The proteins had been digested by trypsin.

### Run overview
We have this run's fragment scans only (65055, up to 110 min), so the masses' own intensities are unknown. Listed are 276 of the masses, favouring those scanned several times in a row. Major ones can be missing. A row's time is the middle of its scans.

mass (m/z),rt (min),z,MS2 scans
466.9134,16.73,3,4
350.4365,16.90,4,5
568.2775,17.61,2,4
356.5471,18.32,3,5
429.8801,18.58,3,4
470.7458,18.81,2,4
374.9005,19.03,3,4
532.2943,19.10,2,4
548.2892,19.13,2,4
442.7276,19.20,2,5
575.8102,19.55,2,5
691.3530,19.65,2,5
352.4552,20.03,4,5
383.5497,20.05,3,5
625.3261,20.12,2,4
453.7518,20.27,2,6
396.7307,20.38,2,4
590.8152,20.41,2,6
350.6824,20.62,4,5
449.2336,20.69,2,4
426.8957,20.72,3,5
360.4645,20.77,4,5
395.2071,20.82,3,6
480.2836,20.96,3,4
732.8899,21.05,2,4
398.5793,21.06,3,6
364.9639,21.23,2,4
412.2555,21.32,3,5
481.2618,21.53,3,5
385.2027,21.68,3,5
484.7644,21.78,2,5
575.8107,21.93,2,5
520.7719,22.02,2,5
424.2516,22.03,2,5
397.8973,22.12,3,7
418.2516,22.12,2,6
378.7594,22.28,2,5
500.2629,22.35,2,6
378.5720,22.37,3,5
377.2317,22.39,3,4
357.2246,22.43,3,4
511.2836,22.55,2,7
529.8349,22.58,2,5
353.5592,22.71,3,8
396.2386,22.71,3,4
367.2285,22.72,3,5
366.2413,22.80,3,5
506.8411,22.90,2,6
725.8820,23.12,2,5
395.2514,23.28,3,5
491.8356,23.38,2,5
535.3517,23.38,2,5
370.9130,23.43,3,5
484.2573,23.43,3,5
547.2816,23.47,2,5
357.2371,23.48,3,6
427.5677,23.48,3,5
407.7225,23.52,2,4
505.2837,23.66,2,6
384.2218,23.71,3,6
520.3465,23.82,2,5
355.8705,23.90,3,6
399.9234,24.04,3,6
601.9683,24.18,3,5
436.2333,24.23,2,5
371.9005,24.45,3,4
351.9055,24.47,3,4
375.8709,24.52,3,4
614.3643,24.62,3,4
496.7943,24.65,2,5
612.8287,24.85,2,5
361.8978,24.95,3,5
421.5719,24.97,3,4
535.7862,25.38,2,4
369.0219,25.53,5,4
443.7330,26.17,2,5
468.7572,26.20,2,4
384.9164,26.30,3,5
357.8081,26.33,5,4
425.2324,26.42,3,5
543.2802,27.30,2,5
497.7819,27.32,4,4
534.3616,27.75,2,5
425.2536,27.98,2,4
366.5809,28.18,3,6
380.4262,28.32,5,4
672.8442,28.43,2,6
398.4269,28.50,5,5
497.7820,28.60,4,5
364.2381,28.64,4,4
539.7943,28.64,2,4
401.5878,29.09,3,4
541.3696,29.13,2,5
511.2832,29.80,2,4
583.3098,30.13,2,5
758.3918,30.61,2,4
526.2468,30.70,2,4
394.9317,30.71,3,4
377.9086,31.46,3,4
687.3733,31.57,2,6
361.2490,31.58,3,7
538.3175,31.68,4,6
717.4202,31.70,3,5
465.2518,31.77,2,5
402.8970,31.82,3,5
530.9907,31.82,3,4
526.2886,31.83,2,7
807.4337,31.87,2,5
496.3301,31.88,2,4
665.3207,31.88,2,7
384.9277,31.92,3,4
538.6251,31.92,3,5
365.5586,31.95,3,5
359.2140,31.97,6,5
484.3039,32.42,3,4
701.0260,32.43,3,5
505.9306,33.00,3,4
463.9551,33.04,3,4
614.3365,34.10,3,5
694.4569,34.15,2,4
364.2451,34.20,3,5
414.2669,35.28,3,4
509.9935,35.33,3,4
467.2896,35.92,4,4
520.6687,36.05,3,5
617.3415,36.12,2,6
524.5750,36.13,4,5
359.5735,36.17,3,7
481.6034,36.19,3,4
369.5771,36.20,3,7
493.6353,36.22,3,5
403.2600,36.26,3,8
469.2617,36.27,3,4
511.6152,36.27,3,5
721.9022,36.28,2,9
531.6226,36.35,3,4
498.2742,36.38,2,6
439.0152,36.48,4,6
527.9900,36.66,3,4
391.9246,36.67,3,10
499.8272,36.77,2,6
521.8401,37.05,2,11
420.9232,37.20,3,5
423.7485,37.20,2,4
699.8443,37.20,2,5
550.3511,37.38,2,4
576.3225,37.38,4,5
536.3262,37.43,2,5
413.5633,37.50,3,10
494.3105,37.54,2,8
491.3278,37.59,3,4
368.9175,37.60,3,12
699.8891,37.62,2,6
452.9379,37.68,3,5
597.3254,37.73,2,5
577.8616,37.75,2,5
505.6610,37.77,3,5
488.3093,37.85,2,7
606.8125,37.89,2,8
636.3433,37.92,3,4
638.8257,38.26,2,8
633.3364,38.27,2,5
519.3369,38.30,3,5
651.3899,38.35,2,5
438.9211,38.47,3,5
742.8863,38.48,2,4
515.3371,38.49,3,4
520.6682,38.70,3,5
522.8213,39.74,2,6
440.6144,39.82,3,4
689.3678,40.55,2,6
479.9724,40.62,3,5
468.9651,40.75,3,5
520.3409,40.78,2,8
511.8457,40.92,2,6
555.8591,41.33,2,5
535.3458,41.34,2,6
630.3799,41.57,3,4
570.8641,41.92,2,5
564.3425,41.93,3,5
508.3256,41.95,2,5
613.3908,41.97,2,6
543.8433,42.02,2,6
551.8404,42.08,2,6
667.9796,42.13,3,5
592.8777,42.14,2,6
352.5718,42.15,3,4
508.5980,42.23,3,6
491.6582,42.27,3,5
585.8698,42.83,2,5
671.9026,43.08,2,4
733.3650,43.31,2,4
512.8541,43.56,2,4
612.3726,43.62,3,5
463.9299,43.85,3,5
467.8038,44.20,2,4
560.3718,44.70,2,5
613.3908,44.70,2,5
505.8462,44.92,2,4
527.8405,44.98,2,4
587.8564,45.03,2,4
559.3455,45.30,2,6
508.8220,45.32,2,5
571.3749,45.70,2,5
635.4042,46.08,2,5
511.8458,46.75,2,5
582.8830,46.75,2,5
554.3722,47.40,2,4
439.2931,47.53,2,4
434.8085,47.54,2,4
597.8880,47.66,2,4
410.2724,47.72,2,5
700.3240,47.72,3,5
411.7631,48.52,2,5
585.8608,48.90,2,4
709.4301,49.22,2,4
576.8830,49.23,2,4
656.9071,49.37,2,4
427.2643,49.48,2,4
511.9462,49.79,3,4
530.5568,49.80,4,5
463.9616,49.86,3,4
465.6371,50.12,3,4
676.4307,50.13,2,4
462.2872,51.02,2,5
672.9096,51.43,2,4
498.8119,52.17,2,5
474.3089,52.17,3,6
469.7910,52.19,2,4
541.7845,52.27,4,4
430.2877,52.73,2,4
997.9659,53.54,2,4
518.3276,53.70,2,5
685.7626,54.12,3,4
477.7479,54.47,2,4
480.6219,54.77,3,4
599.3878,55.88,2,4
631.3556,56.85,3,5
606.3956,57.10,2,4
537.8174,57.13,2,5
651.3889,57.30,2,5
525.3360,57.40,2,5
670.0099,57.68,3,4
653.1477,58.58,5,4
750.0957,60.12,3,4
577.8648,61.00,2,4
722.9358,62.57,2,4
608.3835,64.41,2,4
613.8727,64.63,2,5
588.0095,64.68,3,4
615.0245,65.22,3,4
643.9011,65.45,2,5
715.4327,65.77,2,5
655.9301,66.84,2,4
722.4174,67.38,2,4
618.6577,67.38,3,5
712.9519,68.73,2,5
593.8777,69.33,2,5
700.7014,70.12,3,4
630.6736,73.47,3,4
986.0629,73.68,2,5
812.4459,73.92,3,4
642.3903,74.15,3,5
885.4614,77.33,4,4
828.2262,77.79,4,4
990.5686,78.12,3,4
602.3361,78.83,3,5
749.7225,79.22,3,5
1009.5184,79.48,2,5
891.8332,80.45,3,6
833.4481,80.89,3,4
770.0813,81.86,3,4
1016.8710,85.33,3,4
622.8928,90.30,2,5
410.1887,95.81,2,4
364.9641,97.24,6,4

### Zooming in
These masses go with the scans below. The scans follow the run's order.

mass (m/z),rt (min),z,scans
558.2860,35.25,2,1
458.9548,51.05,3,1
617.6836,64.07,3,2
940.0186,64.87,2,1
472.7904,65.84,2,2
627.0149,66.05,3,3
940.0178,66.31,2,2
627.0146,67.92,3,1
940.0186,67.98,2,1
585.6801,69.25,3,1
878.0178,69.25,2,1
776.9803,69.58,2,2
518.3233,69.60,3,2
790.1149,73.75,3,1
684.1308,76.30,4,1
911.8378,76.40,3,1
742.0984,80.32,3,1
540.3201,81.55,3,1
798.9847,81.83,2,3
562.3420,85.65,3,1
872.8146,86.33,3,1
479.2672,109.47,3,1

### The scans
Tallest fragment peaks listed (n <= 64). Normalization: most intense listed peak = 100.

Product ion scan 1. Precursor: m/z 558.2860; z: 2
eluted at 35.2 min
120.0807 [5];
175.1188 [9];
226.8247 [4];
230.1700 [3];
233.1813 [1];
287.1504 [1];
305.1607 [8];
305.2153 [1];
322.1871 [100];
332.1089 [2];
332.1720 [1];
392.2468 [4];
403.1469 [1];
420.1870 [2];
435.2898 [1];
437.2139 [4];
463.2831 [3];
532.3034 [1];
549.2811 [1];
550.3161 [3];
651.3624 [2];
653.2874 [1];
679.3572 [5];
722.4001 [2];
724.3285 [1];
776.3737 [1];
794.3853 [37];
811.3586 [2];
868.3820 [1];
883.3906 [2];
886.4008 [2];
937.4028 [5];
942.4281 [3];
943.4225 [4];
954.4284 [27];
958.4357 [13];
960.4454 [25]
What each peak is: 322.1871 y2, 794.3853 b5, 175.1188 y1, 305.1607 y2-NH3, 679.3572 b4, 120.0807 imm. F, 437.2139 y3, 392.2468 b1, 550.3161 b3, 463.2831 b2, 420.1870 y3-NH3, 651.3624 a4, 332.1089 internal SED, 549.2811 prec-H2O++, 724.3285 y6, 532.3034 b3-H2O, 776.3737 b5-H2O, 435.2898 a2, 403.1469 internal ASED, 305.2153 intact tag, 653.2874 y5
Peptide call: (tmtpro)-SASEDFR
Assignment confidence: high, 99%
Could also be: none in contention

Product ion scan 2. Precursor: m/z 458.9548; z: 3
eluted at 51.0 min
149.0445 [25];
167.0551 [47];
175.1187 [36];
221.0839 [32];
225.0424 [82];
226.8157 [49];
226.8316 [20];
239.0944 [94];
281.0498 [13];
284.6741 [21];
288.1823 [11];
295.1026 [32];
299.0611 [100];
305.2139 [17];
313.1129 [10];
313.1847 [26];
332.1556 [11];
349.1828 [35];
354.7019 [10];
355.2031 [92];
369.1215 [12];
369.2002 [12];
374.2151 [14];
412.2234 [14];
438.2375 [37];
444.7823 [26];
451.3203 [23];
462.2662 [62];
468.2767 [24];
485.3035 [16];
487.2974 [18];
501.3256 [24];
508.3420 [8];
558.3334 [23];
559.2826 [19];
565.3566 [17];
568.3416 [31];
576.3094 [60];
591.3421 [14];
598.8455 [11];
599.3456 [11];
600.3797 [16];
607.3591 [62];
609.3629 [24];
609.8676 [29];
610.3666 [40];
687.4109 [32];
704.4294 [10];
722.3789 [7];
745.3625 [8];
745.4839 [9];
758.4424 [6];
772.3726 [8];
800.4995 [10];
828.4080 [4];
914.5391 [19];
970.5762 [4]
What each peak is: 175.1187 y1, 687.4109 y6, 444.7823 b5++, 501.3256 b6++, 558.3334 b2-NH3, 914.5391 y8, 487.2974 y4, 305.2139 intact tag, 565.3566 b7++, 600.3797 y5, 374.2151 y3, 288.1823 b2++, 800.4995 y7, 758.4424 b4-NH3
Peptide call: (tmtpro)-RNLSLLQAR
Assignment confidence: high, 99%
Could also be: none in contention

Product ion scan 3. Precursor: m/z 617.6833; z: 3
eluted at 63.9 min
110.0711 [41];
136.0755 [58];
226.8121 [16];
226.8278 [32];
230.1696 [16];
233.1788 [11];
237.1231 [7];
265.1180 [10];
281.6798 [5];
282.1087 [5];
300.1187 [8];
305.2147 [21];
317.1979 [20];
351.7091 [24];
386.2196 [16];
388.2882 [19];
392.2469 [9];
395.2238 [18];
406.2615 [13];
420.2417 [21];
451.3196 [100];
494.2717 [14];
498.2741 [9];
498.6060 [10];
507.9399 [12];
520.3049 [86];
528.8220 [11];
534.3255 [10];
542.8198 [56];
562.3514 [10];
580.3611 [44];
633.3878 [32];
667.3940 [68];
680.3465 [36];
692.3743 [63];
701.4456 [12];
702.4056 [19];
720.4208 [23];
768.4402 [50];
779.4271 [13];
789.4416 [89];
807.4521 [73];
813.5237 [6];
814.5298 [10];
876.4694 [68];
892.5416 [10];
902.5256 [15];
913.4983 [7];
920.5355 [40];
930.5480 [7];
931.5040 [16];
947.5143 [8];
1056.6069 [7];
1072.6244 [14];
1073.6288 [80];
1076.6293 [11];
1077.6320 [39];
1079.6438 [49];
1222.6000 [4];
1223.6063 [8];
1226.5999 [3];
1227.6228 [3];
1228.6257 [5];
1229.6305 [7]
What each peak is: 451.3196 y1, 789.4416 b5-H2O, 520.3049 b2, 807.4521 b5, 667.3940 y3, 136.0755 imm. Y, 768.4402 y4, 580.3611 y2, 920.5355 b6, 633.3878 b3, 720.4208 b4, 305.2147 intact tag, 702.4056 b4-H2O, 931.5040 y5, 902.5256 b6-H2O, 406.2615 b1, 265.1180 internal YT, 562.3514 y2-H2O, 892.5416 a6, 237.1231 internal YT-CO, 913.4983 y5-H2O, 281.6798 y2-H2O++
Peptide call: (tmtpro)-TNLSSLYTSEK(tmtpro)
Assignment confidence: high, 99%
Could also be: none in contention

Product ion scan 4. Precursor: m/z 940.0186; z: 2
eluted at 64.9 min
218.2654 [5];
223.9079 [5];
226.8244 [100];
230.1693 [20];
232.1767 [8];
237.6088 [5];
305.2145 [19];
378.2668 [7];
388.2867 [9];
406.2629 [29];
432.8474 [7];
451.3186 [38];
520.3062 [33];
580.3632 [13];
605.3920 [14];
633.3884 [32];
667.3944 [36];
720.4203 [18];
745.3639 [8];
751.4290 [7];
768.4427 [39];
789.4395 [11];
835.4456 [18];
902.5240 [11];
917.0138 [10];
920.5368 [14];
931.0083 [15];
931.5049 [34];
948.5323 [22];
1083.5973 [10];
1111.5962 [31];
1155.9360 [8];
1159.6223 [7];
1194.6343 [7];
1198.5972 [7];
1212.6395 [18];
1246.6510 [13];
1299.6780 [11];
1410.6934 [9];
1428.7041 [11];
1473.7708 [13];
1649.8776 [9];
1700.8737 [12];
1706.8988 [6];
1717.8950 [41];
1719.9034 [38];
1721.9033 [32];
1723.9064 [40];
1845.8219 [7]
Relative to scan 3, this peptide measures about 27.99 Da heavier. Recurring here: that scan's b2, b3, b4, y1, y2, y3, y4 and y5. Moved by the same mass: that scan's b5 to 835.4456, b6 to 948.5323.
What each peak is: 768.4427 y4, 451.3186 y1, 667.3944 y3, 931.5049 y5, 520.3062 b2, 633.3884 b3, 1111.5962 b7, 406.2629 b1, 948.5323 b6, 305.2145 intact tag, 720.4203 b4, 835.4456 b5, 1212.6395 b8, 931.0083 prec-H2O++, 920.5368 a6, 605.3920 a3, 1246.6510 y8, 580.3632 y2, 1473.7708 y10, 1428.7041 b10, 1299.6780 b9, 1083.5973 a7, 1410.6934 b10-H2O, 378.2668 a1, 1194.6343 b8-H2O, 1159.6223 y7
Peptide call: (tmtpro)-TNLSS(fo)LYTSEK(tmtpro)
Assignment confidence: fairly high, 90%
Could also be: none in contention

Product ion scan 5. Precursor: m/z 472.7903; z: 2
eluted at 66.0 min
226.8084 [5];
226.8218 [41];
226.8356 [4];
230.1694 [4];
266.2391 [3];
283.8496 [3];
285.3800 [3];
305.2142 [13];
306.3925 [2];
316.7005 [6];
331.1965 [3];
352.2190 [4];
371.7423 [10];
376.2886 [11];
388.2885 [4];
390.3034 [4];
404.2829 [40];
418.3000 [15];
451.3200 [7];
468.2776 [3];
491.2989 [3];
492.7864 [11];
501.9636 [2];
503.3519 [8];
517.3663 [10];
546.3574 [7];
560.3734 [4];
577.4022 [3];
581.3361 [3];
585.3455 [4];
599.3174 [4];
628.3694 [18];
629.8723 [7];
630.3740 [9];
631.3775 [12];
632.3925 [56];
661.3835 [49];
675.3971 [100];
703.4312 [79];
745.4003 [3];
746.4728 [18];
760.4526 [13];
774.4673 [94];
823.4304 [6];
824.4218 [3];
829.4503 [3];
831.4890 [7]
What each peak is: -
Peptide call: no confident match

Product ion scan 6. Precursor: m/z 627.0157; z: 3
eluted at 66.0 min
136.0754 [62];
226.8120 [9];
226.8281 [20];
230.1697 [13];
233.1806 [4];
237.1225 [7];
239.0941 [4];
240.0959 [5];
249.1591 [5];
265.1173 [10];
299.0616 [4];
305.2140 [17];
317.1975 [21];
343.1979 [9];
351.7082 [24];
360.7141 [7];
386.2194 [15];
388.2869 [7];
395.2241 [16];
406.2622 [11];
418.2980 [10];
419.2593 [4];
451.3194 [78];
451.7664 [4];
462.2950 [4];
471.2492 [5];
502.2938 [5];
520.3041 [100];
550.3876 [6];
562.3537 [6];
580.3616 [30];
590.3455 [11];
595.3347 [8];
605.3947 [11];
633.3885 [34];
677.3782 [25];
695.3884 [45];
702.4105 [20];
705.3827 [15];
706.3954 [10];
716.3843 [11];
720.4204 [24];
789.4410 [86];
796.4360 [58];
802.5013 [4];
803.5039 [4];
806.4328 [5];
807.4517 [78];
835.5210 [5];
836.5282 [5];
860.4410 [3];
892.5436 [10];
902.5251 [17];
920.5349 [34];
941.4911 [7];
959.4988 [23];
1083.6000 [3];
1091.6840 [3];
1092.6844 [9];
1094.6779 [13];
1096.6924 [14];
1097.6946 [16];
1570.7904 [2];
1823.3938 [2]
The same neutral mass as scan 4, in a different charge state. A modification may sit on another residue here, which would move the fragments between the two sites. Shared peaks include scan 4's b1, b2, b3, b4, y1 and y2.
What each peak is: 520.3041 b2, 789.4410 b5-H2O, 451.3194 y1, 807.4517 b5, 136.0754 imm. Y, 796.4360 y4, 695.3884 y3, 920.5349 b6, 633.3885 b3, 580.3616 y2, 677.3782 y3-H2O, 720.4204 b4, 959.4988 y5, 702.4105 b4-H2O, 305.2140 intact tag, 902.5251 b6-H2O, 605.3947 a3, 406.2622 b1, 892.5436 a6, 265.1173 internal YT, 237.1225 internal YT-CO, 941.4911 y5-H2O, 562.3537 y2-H2O, 471.2492 y5-H2O++, 502.2938 b2-H2O, 1083.6000 b7
Peptide call: (tmtpro)-TNLSSLYTS(fo)EK(tmtpro)
Assignment confidence: fairly high, 90%
Could also be: none in contention

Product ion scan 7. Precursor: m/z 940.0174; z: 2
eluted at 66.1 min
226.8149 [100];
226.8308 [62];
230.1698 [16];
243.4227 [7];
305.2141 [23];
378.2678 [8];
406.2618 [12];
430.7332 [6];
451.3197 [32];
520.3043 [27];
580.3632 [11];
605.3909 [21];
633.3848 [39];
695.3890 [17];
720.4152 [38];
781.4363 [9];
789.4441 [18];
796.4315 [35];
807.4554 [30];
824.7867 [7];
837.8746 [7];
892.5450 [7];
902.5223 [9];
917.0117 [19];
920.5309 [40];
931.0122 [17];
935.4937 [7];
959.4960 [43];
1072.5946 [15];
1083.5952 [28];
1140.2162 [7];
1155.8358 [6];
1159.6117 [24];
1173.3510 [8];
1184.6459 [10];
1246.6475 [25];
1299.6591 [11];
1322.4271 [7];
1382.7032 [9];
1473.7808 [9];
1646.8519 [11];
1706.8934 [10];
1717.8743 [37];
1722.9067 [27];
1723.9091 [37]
Same precursor as scan 4. A modification may sit on another residue here, which would move the fragments between the two sites. Recurring here: scan 4's b3, b4, b9, y1, y2, y7, y8 and y10.
What each peak is: 959.4960 y5, 920.5309 b6, 633.3848 b3, 720.4152 b4, 796.4315 y4, 451.3197 y1, 807.4554 b5, 1083.5952 b7, 520.3043 b2, 1246.6475 y8, 1159.6117 y7, 305.2141 intact tag, 605.3909 a3, 789.4441 b5-H2O, 695.3890 y3, 931.0122 prec-H2O++, 1072.5946 y6, 406.2618 b1, 580.3632 y2, 1299.6591 b9, 1184.6459 b8, 1473.7808 y10, 902.5223 b6-H2O, 378.2678 a1, 892.5450 a6
Peptide call: (tmtpro)-TNLSSLYTS(fo)EK(tmtpro)
Assignment confidence: fairly high, 90%
Could also be: none in contention

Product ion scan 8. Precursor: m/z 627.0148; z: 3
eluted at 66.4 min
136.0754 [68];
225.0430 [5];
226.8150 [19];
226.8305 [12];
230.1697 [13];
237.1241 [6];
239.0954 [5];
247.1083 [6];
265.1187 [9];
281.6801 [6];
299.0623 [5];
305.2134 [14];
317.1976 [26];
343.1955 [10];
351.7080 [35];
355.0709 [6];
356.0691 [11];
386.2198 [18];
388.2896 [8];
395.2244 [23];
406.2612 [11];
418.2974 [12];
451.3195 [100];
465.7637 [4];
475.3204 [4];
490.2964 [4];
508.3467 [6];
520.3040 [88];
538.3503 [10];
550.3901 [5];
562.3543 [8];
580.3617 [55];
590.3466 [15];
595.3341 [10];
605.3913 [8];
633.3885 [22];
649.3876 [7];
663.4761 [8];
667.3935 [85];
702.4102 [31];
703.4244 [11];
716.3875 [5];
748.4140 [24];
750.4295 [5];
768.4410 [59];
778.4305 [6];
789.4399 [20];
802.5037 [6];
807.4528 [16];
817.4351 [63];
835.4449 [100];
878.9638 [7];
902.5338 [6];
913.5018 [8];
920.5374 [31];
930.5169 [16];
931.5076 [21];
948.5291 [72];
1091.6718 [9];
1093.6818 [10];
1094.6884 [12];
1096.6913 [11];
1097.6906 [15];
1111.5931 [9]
The same neutral mass as scan 4, at another charge, but 2 min later. A modification may sit on another residue here, which would move the fragments between the two sites. Shared peaks include scan 4's b5, b6, b7, y1, y2, y3, y4 and y5.
What each peak is: 835.4449 b5, 451.3195 y1, 520.3040 b2, 667.3935 y3, 948.5291 b6, 136.0754 imm. Y, 817.4351 b5-H2O, 768.4410 y4, 580.3617 y2, 920.5374 a6, 748.4140 b4, 633.3885 b3, 931.5076 y5, 930.5169 b6-H2O, 807.4528 a5, 305.2134 intact tag, 406.2612 b1, 265.1187 internal YT, 1111.5931 b7, 605.3913 a3, 913.5018 y5-H2O, 562.3543 y2-H2O, 649.3876 y3-H2O, 281.6801 y2-H2O++, 237.1241 internal YT-CO, 247.1083 internal YT-H2O, 750.4295 y4-H2O
Peptide call: (tmtpro)-TNLS(fo)SLYTSEK(tmtpro)
Assignment confidence: medium, 65%
Could also be: (tmtpro)-TNLSS(fo)LYTSEK(tmtpro) - very low, 25%
The peaks do not settle the modification site.

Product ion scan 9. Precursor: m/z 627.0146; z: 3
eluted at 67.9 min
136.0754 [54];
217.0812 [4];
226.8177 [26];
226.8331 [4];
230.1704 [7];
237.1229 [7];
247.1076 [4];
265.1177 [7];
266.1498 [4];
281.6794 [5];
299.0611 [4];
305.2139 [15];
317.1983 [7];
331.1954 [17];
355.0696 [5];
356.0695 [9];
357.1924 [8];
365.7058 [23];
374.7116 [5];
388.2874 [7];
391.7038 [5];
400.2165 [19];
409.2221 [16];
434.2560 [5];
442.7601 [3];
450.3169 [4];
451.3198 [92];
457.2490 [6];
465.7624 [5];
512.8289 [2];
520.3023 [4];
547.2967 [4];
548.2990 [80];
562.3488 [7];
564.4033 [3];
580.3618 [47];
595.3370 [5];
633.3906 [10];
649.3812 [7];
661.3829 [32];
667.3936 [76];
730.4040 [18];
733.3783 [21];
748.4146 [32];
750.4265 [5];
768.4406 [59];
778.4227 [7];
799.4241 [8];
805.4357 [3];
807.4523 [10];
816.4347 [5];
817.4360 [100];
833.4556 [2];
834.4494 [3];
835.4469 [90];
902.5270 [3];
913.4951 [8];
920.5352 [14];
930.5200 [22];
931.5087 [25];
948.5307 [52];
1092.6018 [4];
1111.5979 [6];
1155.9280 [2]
The same neutral mass as scan 4, in a different charge state, but 3 min later. A modification may sit on another residue here, which would move the fragments between the two sites. Recurring here: scan 4's b5, b6, b7, y1, y2, y3, y4 and y5.
What each peak is: 817.4360 b5-H2O, 451.3198 y1, 835.4469 b5, 548.2990 b2, 667.3936 y3, 768.4406 y4, 136.0754 imm. Y, 948.5307 b6, 580.3618 y2, 748.4146 b4, 661.3829 b3, 931.5087 y5, 930.5200 b6-H2O, 730.4040 b4-H2O, 305.2139 intact tag, 920.5352 a6, 633.3906 a3, 807.4523 a5, 913.4951 y5-H2O, 237.1229 internal YT-CO, 265.1177 internal YT, 562.3488 y2-H2O, 649.3812 y3-H2O, 1111.5979 b7, 457.2490 y5-H2O++, 750.4265 y4-H2O, 434.2560 b1, 281.6794 y2-H2O++, 247.1076 internal YT-H2O, 520.3023 a2, 217.0812 internal SE
Peptide call: (tmtpro)-T(fo)NLSSLYTSEK(tmtpro)
Assignment confidence: fairly high, 90%
Could also be: none in contention

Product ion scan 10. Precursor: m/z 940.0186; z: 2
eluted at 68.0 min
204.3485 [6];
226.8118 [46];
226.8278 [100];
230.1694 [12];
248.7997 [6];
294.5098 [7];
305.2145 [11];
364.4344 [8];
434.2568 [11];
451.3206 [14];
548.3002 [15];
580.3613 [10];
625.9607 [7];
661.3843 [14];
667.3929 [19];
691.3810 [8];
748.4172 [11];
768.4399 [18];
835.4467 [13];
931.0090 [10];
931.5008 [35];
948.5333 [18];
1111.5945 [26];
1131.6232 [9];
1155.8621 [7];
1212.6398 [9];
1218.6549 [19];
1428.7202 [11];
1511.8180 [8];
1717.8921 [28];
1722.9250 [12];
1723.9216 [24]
The same precursor as scan 4, but 3 min later. A modification may sit on another residue here, which would move the fragments between the two sites. Shared peaks include that scan's b7, b8, b10, y1, y2, y3, y4 and y5.
What each peak is: 931.5008 y5, 1111.5945 b7, 667.3929 y3, 1218.6549 y8, 768.4399 y4, 948.5333 b6, 548.3002 b2, 451.3206 y1, 661.3843 b3, 835.4467 b5, 434.2568 b1, 748.4172 b4, 305.2145 intact tag, 1428.7202 b10, 580.3613 y2, 931.0090 prec-H2O++, 1131.6232 y7, 1212.6398 b8
Peptide call: (tmtpro)-T(fo)NLSSLYTSEK(tmtpro)
Assignment confidence: fairly high, 90%
Could also be: none in contention

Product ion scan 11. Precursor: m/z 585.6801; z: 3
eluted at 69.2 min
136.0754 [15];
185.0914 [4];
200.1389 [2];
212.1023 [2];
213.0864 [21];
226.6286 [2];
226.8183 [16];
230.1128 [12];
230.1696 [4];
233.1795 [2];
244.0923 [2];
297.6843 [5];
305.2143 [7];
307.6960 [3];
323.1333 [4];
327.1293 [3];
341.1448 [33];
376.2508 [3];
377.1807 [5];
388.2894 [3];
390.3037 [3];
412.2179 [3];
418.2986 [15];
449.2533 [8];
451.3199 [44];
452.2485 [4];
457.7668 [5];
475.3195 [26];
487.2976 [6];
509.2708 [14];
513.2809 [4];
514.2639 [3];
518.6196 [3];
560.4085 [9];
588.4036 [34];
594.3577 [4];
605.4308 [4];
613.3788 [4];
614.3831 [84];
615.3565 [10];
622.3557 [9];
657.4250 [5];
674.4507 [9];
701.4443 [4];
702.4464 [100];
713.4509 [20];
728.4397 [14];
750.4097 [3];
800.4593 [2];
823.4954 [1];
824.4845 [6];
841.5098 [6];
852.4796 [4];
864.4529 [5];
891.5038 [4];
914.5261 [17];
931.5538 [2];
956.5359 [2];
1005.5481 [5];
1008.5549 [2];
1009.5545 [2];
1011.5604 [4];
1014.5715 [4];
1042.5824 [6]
What each peak is: 702.4464 b4, 614.3831 y2, 451.3199 y1, 588.4036 b3, 341.1448 internal PDQ, 475.3195 b2, 213.0864 internal PD, 713.4509 y3, 914.5261 b6, 418.2986 b1, 136.0754 imm. Y, 560.4085 a3, 674.4507 a4, 305.2143 intact tag, 1042.5824 b7, 824.4845 y4-NH3, 841.5098 y4, 185.0914 internal PD-CO, 390.3037 a1, 307.6960 y2++, 327.1293 internal NPD, 212.1023 internal NP, 244.0923 internal DQ, 956.5359 y5, 823.4954 y4-H2O
Peptide call: (tmtpro)-LGLNPDQVYK(tmtpro)
Assignment confidence: high, 99%
Could also be: none in contention
Probable second peptide in the scan: (tmtpro)-M(ox)GLQNYLQAQIR (3+), giving 487.2976 y4, 509.2708 b2, 615.3565 y5, 622.3557 b3, 728.4397 y6, 750.4097 b4, 864.4529 b5, 891.5038 y7, 1005.5481 y8

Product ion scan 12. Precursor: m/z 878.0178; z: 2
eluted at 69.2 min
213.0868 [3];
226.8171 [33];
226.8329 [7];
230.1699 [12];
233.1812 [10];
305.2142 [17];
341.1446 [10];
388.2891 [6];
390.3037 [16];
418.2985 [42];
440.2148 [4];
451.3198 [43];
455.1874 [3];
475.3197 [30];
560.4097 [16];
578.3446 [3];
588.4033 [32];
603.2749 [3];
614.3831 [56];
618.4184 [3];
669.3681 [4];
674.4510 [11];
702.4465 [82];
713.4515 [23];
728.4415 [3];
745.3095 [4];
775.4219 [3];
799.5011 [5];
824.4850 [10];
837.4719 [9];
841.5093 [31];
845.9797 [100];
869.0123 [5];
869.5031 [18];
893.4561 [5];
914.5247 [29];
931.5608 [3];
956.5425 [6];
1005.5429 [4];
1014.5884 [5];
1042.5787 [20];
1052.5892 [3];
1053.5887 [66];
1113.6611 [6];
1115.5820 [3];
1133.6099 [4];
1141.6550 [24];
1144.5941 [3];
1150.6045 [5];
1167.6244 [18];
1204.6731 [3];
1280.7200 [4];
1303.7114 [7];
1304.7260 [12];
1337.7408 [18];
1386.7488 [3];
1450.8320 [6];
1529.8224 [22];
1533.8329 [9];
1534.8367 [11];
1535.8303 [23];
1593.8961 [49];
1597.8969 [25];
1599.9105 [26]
The same neutral mass as scan 11, at another charge and at about the same time. The peaks in common include scan 11's b4, b6, b7, y1, y2, y3, y4 and y5.
What each peak is: 702.4465 b4, 1053.5887 y6, 614.3831 y2, 451.3198 y1, 418.2985 b1, 588.4033 b3, 841.5093 y4, 475.3197 b2, 914.5247 b6, 1141.6550 b8, 713.4515 y3, 1042.5787 b7, 1167.6244 y7, 869.5031 prec-NH3++, 1337.7408 y9, 305.2142 intact tag, 390.3037 a1, 560.4097 a3, 1304.7260 b9, 674.4510 a4, 341.1446 internal PDQ, 824.4850 y4-NH3, 1113.6611 a8, 956.5425 y5, 1014.5884 a7, 799.5011 b5, 869.0123 prec-H2O++, 1150.6045 y7-NH3, 440.2148 internal LNPD, 1280.7200 y8, 669.3681 y9++, 455.1874 internal NPDQ, 213.0868 internal PD, 603.2749 internal PDQVY
Peptide call: (tmtpro)-LGLNPDQVYK(tmtpro)
Assignment confidence: high, 99%
Could also be: none in contention
Probable second peptide in the scan: (tmtpro)-M(ox)GLQNYLQAQIR (2+), giving 728.4415 y6, 1005.5429 y8, 1133.6099 y9, 1303.7114 y11

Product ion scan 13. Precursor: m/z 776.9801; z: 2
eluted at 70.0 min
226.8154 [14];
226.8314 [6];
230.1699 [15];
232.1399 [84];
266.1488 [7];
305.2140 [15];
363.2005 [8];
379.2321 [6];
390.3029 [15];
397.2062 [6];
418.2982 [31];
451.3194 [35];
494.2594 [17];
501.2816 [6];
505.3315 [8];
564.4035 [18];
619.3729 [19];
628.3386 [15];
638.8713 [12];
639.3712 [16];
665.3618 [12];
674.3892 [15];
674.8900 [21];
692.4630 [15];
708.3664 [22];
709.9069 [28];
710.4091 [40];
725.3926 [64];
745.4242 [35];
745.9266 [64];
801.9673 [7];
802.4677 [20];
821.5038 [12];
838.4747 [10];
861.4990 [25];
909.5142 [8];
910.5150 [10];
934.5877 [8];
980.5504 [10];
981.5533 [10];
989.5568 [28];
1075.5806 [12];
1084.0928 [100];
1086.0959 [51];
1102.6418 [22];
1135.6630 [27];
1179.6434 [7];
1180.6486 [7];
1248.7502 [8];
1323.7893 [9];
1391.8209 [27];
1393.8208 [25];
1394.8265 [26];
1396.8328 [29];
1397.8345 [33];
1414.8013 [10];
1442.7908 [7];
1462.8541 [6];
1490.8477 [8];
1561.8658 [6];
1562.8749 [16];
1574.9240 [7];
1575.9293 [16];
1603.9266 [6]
What each peak is: 451.3194 y1, 418.2982 b1, 989.5568 b6, 1135.6630 y7, 861.4990 b5, 1102.6418 b7, 619.3729 b3, 564.4035 y2, 692.4630 y3, 390.3029 a1, 305.2140 intact tag, 821.5038 y4, 934.5877 y5, 505.3315 b2
Peptide call: (tmtpro)-ISNLEQLK(tmtpro)
Assignment confidence: high, 99%
Could also be: none in contention
Probable second peptide in the scan: (tmtpro)-GFTRPTAIQAAAIPPALDGR (3+), giving 232.1399 y2, 628.3386 y6, 725.3926 y7, 838.4747 y8, 909.5142 y9, 980.5504 y10, 1179.6434 y12, 1561.8658 y16

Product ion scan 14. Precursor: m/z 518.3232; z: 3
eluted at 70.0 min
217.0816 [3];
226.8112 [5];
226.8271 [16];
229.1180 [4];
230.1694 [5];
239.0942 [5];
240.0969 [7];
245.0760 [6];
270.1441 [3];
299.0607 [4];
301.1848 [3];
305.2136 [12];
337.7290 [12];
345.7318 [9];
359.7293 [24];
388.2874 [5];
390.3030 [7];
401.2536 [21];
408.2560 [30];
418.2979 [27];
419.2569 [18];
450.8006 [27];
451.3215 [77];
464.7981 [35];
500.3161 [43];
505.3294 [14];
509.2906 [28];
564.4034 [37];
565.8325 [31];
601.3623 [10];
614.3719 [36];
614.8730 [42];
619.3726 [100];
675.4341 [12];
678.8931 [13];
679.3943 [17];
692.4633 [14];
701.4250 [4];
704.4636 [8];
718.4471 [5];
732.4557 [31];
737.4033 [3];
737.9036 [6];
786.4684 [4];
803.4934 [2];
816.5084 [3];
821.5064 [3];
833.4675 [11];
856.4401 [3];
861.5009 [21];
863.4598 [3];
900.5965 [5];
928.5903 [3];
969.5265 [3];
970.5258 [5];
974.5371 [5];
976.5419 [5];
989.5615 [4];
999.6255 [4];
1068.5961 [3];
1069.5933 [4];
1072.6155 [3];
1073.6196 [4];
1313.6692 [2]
Same neutral mass as scan 13, at another charge and at about the same time. Recurring here: scan 13's b2, b3, b5, b6, y1, y2, y3 and y4.
What each peak is: 619.3726 b3, 451.3215 y1, 564.4034 y2, 732.4557 b4, 418.2979 b1, 861.5009 b5, 692.4633 y3, 505.3294 b2, 305.2136 intact tag, 675.4341 y3-NH3, 601.3623 b3-H2O, 704.4636 a4, 390.3030 a1, 989.5615 b6, 821.5064 y4, 803.4934 y4-H2O
Peptide call: (tmtpro)-ISNLEQLK(tmtpro)
Assignment confidence: high, 99%
Could also be: none in contention

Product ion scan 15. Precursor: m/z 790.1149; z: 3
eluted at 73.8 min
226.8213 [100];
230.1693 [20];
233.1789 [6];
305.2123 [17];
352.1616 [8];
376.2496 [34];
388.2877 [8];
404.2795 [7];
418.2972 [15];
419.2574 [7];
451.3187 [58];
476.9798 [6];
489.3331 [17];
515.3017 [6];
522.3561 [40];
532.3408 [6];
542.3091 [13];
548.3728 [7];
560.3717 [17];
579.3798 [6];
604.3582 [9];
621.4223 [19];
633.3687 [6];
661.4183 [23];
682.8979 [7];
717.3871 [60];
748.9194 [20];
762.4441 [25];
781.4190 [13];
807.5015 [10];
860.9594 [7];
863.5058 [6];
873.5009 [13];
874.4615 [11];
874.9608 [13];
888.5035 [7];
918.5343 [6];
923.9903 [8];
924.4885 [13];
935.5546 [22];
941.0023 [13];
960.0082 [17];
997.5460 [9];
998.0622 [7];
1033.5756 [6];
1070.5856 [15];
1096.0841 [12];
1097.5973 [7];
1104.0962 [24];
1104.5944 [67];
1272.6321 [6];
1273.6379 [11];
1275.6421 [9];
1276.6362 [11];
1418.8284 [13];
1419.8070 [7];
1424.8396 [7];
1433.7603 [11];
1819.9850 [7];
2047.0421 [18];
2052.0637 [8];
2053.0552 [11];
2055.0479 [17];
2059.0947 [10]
What each peak is: 717.3871 b11++, 451.3187 y1, 522.3561 y2, 376.2496 b1, 661.4183 b4, 935.5546 y5, 621.4223 y3, 305.2123 intact tag, 560.3717 b3, 489.3331 b2, 781.4190 b12++, 874.9608 b13++ iso1, 873.5009 b6, 542.3091 b8-NH3++, 924.4885 b14++ iso1, 1433.7603 b11, 874.4615 b13++, 807.5015 y4, 923.9903 b14++, 918.5343 y5-NH3, 515.3017 b7++
Peptide call: (tmtpro)-AIATPDRAAFDQWVAK(tmtpro)
Assignment confidence: high, 99%
Could also be: none in contention

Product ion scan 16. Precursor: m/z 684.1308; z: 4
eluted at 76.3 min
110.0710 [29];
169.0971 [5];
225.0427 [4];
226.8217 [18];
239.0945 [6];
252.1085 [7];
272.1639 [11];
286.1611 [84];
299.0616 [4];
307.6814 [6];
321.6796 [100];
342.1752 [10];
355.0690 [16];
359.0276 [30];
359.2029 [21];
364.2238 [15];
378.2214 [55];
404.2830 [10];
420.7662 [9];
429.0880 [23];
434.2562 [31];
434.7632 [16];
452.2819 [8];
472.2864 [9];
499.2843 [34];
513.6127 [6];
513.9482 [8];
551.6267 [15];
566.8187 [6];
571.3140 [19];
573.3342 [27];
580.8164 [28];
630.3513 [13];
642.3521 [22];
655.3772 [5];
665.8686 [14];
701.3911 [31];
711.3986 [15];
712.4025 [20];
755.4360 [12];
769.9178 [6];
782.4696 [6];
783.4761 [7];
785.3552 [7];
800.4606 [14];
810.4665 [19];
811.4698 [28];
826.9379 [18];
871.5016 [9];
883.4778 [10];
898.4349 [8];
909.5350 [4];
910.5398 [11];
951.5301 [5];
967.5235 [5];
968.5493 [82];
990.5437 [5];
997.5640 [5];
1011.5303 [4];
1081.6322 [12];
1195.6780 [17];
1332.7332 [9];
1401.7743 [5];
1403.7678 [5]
What each peak is: 321.6796 b3++, 286.1611 b2++, 968.5493 y9, 378.2214 b4++, 499.2843 b6++, 434.2562 b1, 701.3911 y6, 110.0710 imm. H, 580.8164 b7++, 573.3342 y5, 642.3521 b3, 359.2029 y3, 571.3140 b2, 826.9379 b12++, 1195.6780 y11, 434.7632 b5++, 551.6267 b12+++, 800.4606 y7, 665.8686 b9++, 630.3513 b8++, 755.4360 b4, 1081.6322 y10, 342.1752 y3-NH3, 883.4778 b13++, 871.5016 y8, 472.2864 y4, 1332.7332 y12, 513.9482 b11+++ iso1, 252.1085 internal HN, 769.9178 b11++, 513.6127 b11+++, 1403.7678 y13, 169.0971 internal PA, 967.5235 b15++, 997.5640 b6, 951.5301 y9-NH3, 1401.7743 b10
Peptide call: (tmtpro)-EHALIEYVAAHNLPAVQTLPSR
Assignment confidence: high, 99%
Could also be: none in contention

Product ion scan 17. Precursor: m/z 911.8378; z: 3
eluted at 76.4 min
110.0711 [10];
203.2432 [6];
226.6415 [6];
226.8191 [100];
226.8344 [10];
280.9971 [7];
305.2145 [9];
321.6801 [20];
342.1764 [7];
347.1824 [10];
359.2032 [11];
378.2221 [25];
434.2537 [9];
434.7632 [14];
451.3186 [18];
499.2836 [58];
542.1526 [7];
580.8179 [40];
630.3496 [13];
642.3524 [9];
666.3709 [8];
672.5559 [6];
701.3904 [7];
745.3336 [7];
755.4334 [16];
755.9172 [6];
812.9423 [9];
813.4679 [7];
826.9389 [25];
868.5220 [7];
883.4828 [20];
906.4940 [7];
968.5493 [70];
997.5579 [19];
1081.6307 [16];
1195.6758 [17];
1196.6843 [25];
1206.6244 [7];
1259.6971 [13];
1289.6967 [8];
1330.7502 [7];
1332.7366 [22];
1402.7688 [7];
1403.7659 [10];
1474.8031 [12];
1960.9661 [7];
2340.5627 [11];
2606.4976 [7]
Same neutral mass as scan 16, in a different charge state and at about the same time. The peaks in common include that scan's b13++, y3, y6, y9, y10, y11, y12 and y13.
What each peak is: 968.5493 y9, 499.2836 b6++, 580.8179 b7++, 826.9389 b12++, 378.2221 b4++, 1332.7366 y12, 883.4828 b13++, 321.6801 b3++, 997.5579 b6, 1195.6758 y11, 1081.6307 y10, 755.4334 b4, 434.7632 b5++, 630.3496 b8++, 1259.6971 b8, 1474.8031 y14, 359.2032 y3, 1403.7659 y13, 110.0711 imm. H, 434.2537 b1, 305.2145 intact tag, 642.3524 b3, 1330.7502 b9, 868.5220 b5, 701.3904 y6, 342.1764 y3-NH3
Peptide call: (tmtpro)-EHALIEYVAAHNLPAVQTLPSR
Assignment confidence: high, 99%
Could also be: none in contention

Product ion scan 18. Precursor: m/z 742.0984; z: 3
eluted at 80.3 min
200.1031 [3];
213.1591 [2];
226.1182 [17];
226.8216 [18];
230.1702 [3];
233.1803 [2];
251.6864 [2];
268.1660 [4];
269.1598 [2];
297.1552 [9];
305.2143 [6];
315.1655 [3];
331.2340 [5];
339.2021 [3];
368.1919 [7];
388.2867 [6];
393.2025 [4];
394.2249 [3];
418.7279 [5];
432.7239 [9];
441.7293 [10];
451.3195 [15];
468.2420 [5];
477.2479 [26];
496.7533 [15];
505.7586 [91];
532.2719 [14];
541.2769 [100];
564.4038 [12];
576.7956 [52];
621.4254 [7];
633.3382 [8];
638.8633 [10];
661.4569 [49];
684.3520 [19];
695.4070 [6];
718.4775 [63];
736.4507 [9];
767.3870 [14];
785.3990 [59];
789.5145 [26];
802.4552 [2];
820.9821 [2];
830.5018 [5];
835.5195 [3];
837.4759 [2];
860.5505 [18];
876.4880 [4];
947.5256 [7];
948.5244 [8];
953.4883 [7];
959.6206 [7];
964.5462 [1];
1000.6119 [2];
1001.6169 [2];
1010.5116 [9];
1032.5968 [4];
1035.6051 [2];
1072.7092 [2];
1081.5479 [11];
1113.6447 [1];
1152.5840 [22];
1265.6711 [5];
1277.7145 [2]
What each peak is: 718.4775 y4, 785.3990 b4, 661.4569 y3, 789.5145 y5, 1152.5840 b9, 684.3520 b3, 860.5505 y6, 226.1182 internal PAG, 767.3870 b4-H2O, 564.4038 y2, 1081.5479 b8, 297.1552 internal PAGA, 1010.5116 b7, 368.1919 internal PAGAA, 953.4883 b6, 959.6206 y7, 305.2143 intact tag, 1265.6711 b10, 331.2340 y3++, 200.1031 internal AGA, 1072.7092 y8
Peptide call: (tmtpro)-YTDTPAGAALVAAGPK(tmtpro)L
Assignment confidence: high, 99%
Could also be: none in contention

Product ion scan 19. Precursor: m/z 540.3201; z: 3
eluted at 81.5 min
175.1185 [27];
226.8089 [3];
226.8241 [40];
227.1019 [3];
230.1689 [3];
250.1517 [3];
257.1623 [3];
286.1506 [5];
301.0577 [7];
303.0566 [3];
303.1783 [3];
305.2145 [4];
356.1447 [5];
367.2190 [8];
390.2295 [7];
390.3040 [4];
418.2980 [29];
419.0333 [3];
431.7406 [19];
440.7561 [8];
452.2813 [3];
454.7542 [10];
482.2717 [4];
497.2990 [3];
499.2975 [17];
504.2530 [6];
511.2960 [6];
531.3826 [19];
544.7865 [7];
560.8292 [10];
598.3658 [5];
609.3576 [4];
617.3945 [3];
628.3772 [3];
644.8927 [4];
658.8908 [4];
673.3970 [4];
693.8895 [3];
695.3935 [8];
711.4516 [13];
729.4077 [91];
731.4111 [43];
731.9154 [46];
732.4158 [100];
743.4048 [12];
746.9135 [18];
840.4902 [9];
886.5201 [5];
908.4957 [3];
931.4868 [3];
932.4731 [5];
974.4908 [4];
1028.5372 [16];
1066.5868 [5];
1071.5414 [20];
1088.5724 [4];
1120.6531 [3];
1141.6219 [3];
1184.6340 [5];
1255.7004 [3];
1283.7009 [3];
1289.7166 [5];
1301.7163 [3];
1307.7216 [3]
What each peak is: 418.2980 b1, 175.1185 y1, 1071.5414 y9-NH3, 531.3826 b2, 499.2975 y4, 711.4516 y6, 840.4902 y7, 544.7865 y9++, 286.1506 y2-NH3, 598.3658 y5, 1184.6340 y10-NH3, 482.2717 y4-NH3, 390.3040 a1, 1088.5724 y9, 305.2145 intact tag, 974.4908 y8-NH3, 250.1517 y4++, 303.1783 y2, 908.4957 b5, 1120.6531 b7
Peptide call: (tmtpro)-LIPEELVPVQR and a sodium ion in place of a proton (+21.982 Da), position not fixed by the fragments
Assignment confidence: fairly high, 90%
Could also be: none in contention

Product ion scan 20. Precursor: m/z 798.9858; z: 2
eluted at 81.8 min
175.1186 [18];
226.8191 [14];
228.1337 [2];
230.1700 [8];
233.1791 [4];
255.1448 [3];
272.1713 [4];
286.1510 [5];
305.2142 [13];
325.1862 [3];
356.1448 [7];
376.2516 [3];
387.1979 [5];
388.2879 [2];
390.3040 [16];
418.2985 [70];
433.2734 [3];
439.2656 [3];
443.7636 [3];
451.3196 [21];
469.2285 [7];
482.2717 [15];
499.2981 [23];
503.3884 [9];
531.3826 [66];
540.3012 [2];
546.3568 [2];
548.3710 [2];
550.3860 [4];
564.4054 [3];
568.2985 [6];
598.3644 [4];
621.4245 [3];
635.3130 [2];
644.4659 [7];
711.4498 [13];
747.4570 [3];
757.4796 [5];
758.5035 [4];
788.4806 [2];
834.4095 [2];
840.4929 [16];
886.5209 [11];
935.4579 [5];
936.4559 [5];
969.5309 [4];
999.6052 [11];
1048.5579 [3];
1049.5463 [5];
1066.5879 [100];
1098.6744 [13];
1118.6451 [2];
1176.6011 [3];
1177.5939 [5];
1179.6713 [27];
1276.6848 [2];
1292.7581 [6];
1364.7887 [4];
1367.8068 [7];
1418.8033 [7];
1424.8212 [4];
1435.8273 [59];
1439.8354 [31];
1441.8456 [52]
Compared with scan 19, this peptide measures about 21.98 Da lighter. Shared peaks include that scan's b1, b2, y1, y4, y5, y6 and y7. Moved by the same mass: scan 19's b5 to 886.5209, b7 to 1098.6744, y9 to 1066.5879.
What each peak is: 1066.5879 y9, 418.2985 b1, 531.3826 b2, 1179.6713 y10, 499.2981 y4, 175.1186 y1, 390.3040 a1, 840.4929 y7, 482.2717 y4-NH3, 711.4498 y6, 305.2142 intact tag, 1098.6744 b7, 999.6052 b6, 886.5209 b5, 503.3884 a2, 469.2285 internal IPEE, 356.1448 internal PEE, 568.2985 internal PEELV, 286.1510 y2-NH3, 757.4796 b4, 969.5309 y8, 598.3644 y5, 325.1862 internal PVQ, 228.1337 internal VQ
Peptide call: (tmtpro)-LIPEELVPVQR
Assignment confidence: high, 99%
Could also be: none in contention

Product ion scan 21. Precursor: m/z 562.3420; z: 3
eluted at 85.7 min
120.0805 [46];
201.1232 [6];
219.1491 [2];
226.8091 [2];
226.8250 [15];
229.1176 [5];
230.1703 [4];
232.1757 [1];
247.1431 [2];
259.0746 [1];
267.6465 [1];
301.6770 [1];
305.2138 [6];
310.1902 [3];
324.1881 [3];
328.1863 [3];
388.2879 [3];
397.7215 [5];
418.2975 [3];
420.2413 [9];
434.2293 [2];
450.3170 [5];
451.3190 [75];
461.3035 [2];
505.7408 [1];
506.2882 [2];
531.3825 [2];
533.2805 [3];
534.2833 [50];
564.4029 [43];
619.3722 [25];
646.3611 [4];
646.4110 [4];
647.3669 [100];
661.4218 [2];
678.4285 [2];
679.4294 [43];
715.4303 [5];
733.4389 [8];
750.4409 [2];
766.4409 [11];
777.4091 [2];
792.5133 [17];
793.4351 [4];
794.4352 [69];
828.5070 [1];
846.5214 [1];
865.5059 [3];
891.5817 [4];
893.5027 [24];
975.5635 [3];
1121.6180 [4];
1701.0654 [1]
What each peak is: 647.3669 b3, 451.3190 y1, 794.4352 b4, 534.2833 b2, 120.0805 imm. F, 679.4294 y3, 564.4029 y2, 619.3722 a3, 893.5027 b5, 792.5133 y4, 766.4409 a4, 420.2413 b1, 305.2138 intact tag, 201.1232 internal ID-CO, 229.1176 internal ID, 1121.6180 b7, 891.5817 y5, 328.1863 internal VID, 865.5059 a5, 506.2882 a2, 219.1491 internal FV-CO, 247.1431 internal FV, 777.4091 b4-NH3, 661.4218 y3-H2O
Peptide call: (tmtpro)-DNIFVIDIK(tmtpro)
Assignment confidence: high, 99%
Could also be: none in contention

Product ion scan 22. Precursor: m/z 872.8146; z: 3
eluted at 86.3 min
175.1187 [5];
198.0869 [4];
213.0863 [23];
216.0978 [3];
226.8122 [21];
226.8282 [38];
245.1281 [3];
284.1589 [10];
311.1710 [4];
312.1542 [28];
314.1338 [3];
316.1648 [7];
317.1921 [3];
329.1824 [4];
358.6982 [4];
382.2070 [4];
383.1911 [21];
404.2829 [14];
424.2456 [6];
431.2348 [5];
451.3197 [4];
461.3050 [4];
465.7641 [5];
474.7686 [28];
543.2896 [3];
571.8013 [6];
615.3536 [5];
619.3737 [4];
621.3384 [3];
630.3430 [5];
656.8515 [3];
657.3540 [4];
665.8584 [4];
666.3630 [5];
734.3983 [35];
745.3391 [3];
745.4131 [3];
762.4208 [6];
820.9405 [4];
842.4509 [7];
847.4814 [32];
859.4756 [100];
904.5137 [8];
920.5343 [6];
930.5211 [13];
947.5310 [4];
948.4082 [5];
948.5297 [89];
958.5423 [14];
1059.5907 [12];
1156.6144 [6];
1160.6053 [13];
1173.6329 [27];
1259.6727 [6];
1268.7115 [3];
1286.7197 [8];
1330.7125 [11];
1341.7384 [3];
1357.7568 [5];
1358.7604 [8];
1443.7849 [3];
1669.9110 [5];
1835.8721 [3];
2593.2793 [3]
What each peak is: 859.4756 y8, 948.5297 b7, 734.3983 b5, 847.4814 b6, 312.1542 internal PDV, 1173.6329 y11, 213.0863 internal PD, 383.1911 internal PDVA, 958.5423 y9, 404.2829 b1, 930.5211 b7-H2O, 1160.6053 b9, 1059.5907 y10, 1330.7125 b11, 1286.7197 y12, 842.4509 y8-NH3, 316.1648 internal PFA, 1156.6144 y11-NH3, 1259.6727 b10, 762.4208 y7, 920.5343 a7, 615.3536 y6, 175.1187 y1, 1357.7568 y13, 431.2348 y4, 198.0869 internal NT-H2O, 329.1824 internal INT, 461.3050 b2, 619.3737 b4, 311.1710 internal INT-H2O, 1268.7115 y12-H2O, 245.1281 internal PF, 317.1921 y3, 314.1338 internal TPD, 216.0978 internal NT, 543.2896 internal PFAIN, 1443.7849 b12
Peptide call: (tmtpro)-VGGTDLTPDVAINTVPFAINAAR
Assignment confidence: high, 99%
Could also be: none in contention

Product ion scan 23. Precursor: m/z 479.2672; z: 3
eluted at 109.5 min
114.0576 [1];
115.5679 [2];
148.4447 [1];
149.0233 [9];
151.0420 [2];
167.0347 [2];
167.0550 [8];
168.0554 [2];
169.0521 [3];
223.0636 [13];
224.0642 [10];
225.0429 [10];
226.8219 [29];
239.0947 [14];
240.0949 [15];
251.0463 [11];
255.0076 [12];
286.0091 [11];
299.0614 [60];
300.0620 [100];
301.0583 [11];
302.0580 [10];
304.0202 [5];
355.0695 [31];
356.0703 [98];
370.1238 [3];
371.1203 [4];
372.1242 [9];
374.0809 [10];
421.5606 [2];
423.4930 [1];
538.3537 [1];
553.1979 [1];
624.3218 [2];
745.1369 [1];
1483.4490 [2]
What each peak is: -
Peptide call: none found

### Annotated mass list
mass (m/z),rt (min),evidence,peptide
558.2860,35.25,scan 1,(tmtpro)-SASEDFR
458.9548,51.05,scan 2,(tmtpro)-RNLSLLQAR
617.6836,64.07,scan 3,(tmtpro)-TNLSSLYTSEK(tmtpro)
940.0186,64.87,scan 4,(tmtpro)-TNLSS(fo)LYTSEK(tmtpro)
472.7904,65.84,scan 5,unknown
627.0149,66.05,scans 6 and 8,(tmtpro)-TNLSSLYTS(fo)EK(tmtpro)
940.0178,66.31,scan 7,(tmtpro)-TNLSSLYTS(fo)EK(tmtpro)
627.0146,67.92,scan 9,(tmtpro)-T(fo)NLSSLYTSEK(tmtpro)
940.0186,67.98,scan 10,(tmtpro)-T(fo)NLSSLYTSEK(tmtpro)
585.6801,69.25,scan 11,(tmtpro)-LGLNPDQVYK(tmtpro)
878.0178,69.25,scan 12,(tmtpro)-LGLNPDQVYK(tmtpro)
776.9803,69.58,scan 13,(tmtpro)-ISNLEQLK(tmtpro)
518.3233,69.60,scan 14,(tmtpro)-ISNLEQLK(tmtpro)
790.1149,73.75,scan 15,(tmtpro)-AIATPDRAAFDQWVAK(tmtpro)
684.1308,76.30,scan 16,(tmtpro)-EHALIEYVAAHNLPAVQTLPSR
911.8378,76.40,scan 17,(tmtpro)-EHALIEYVAAHNLPAVQTLPSR
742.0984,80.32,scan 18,(tmtpro)-YTDTPAGAALVAAGPK(tmtpro)L
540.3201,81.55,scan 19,"(tmtpro)-LIPEELVPVQR and a sodium ion in place of a proton (+21.982 Da), position not fixed by the fragments"
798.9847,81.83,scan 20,(tmtpro)-LIPEELVPVQR
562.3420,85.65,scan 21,(tmtpro)-DNIFVIDIK(tmtpro)
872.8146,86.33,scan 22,(tmtpro)-VGGTDLTPDVAINTVPFAINAAR
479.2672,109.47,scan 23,unknown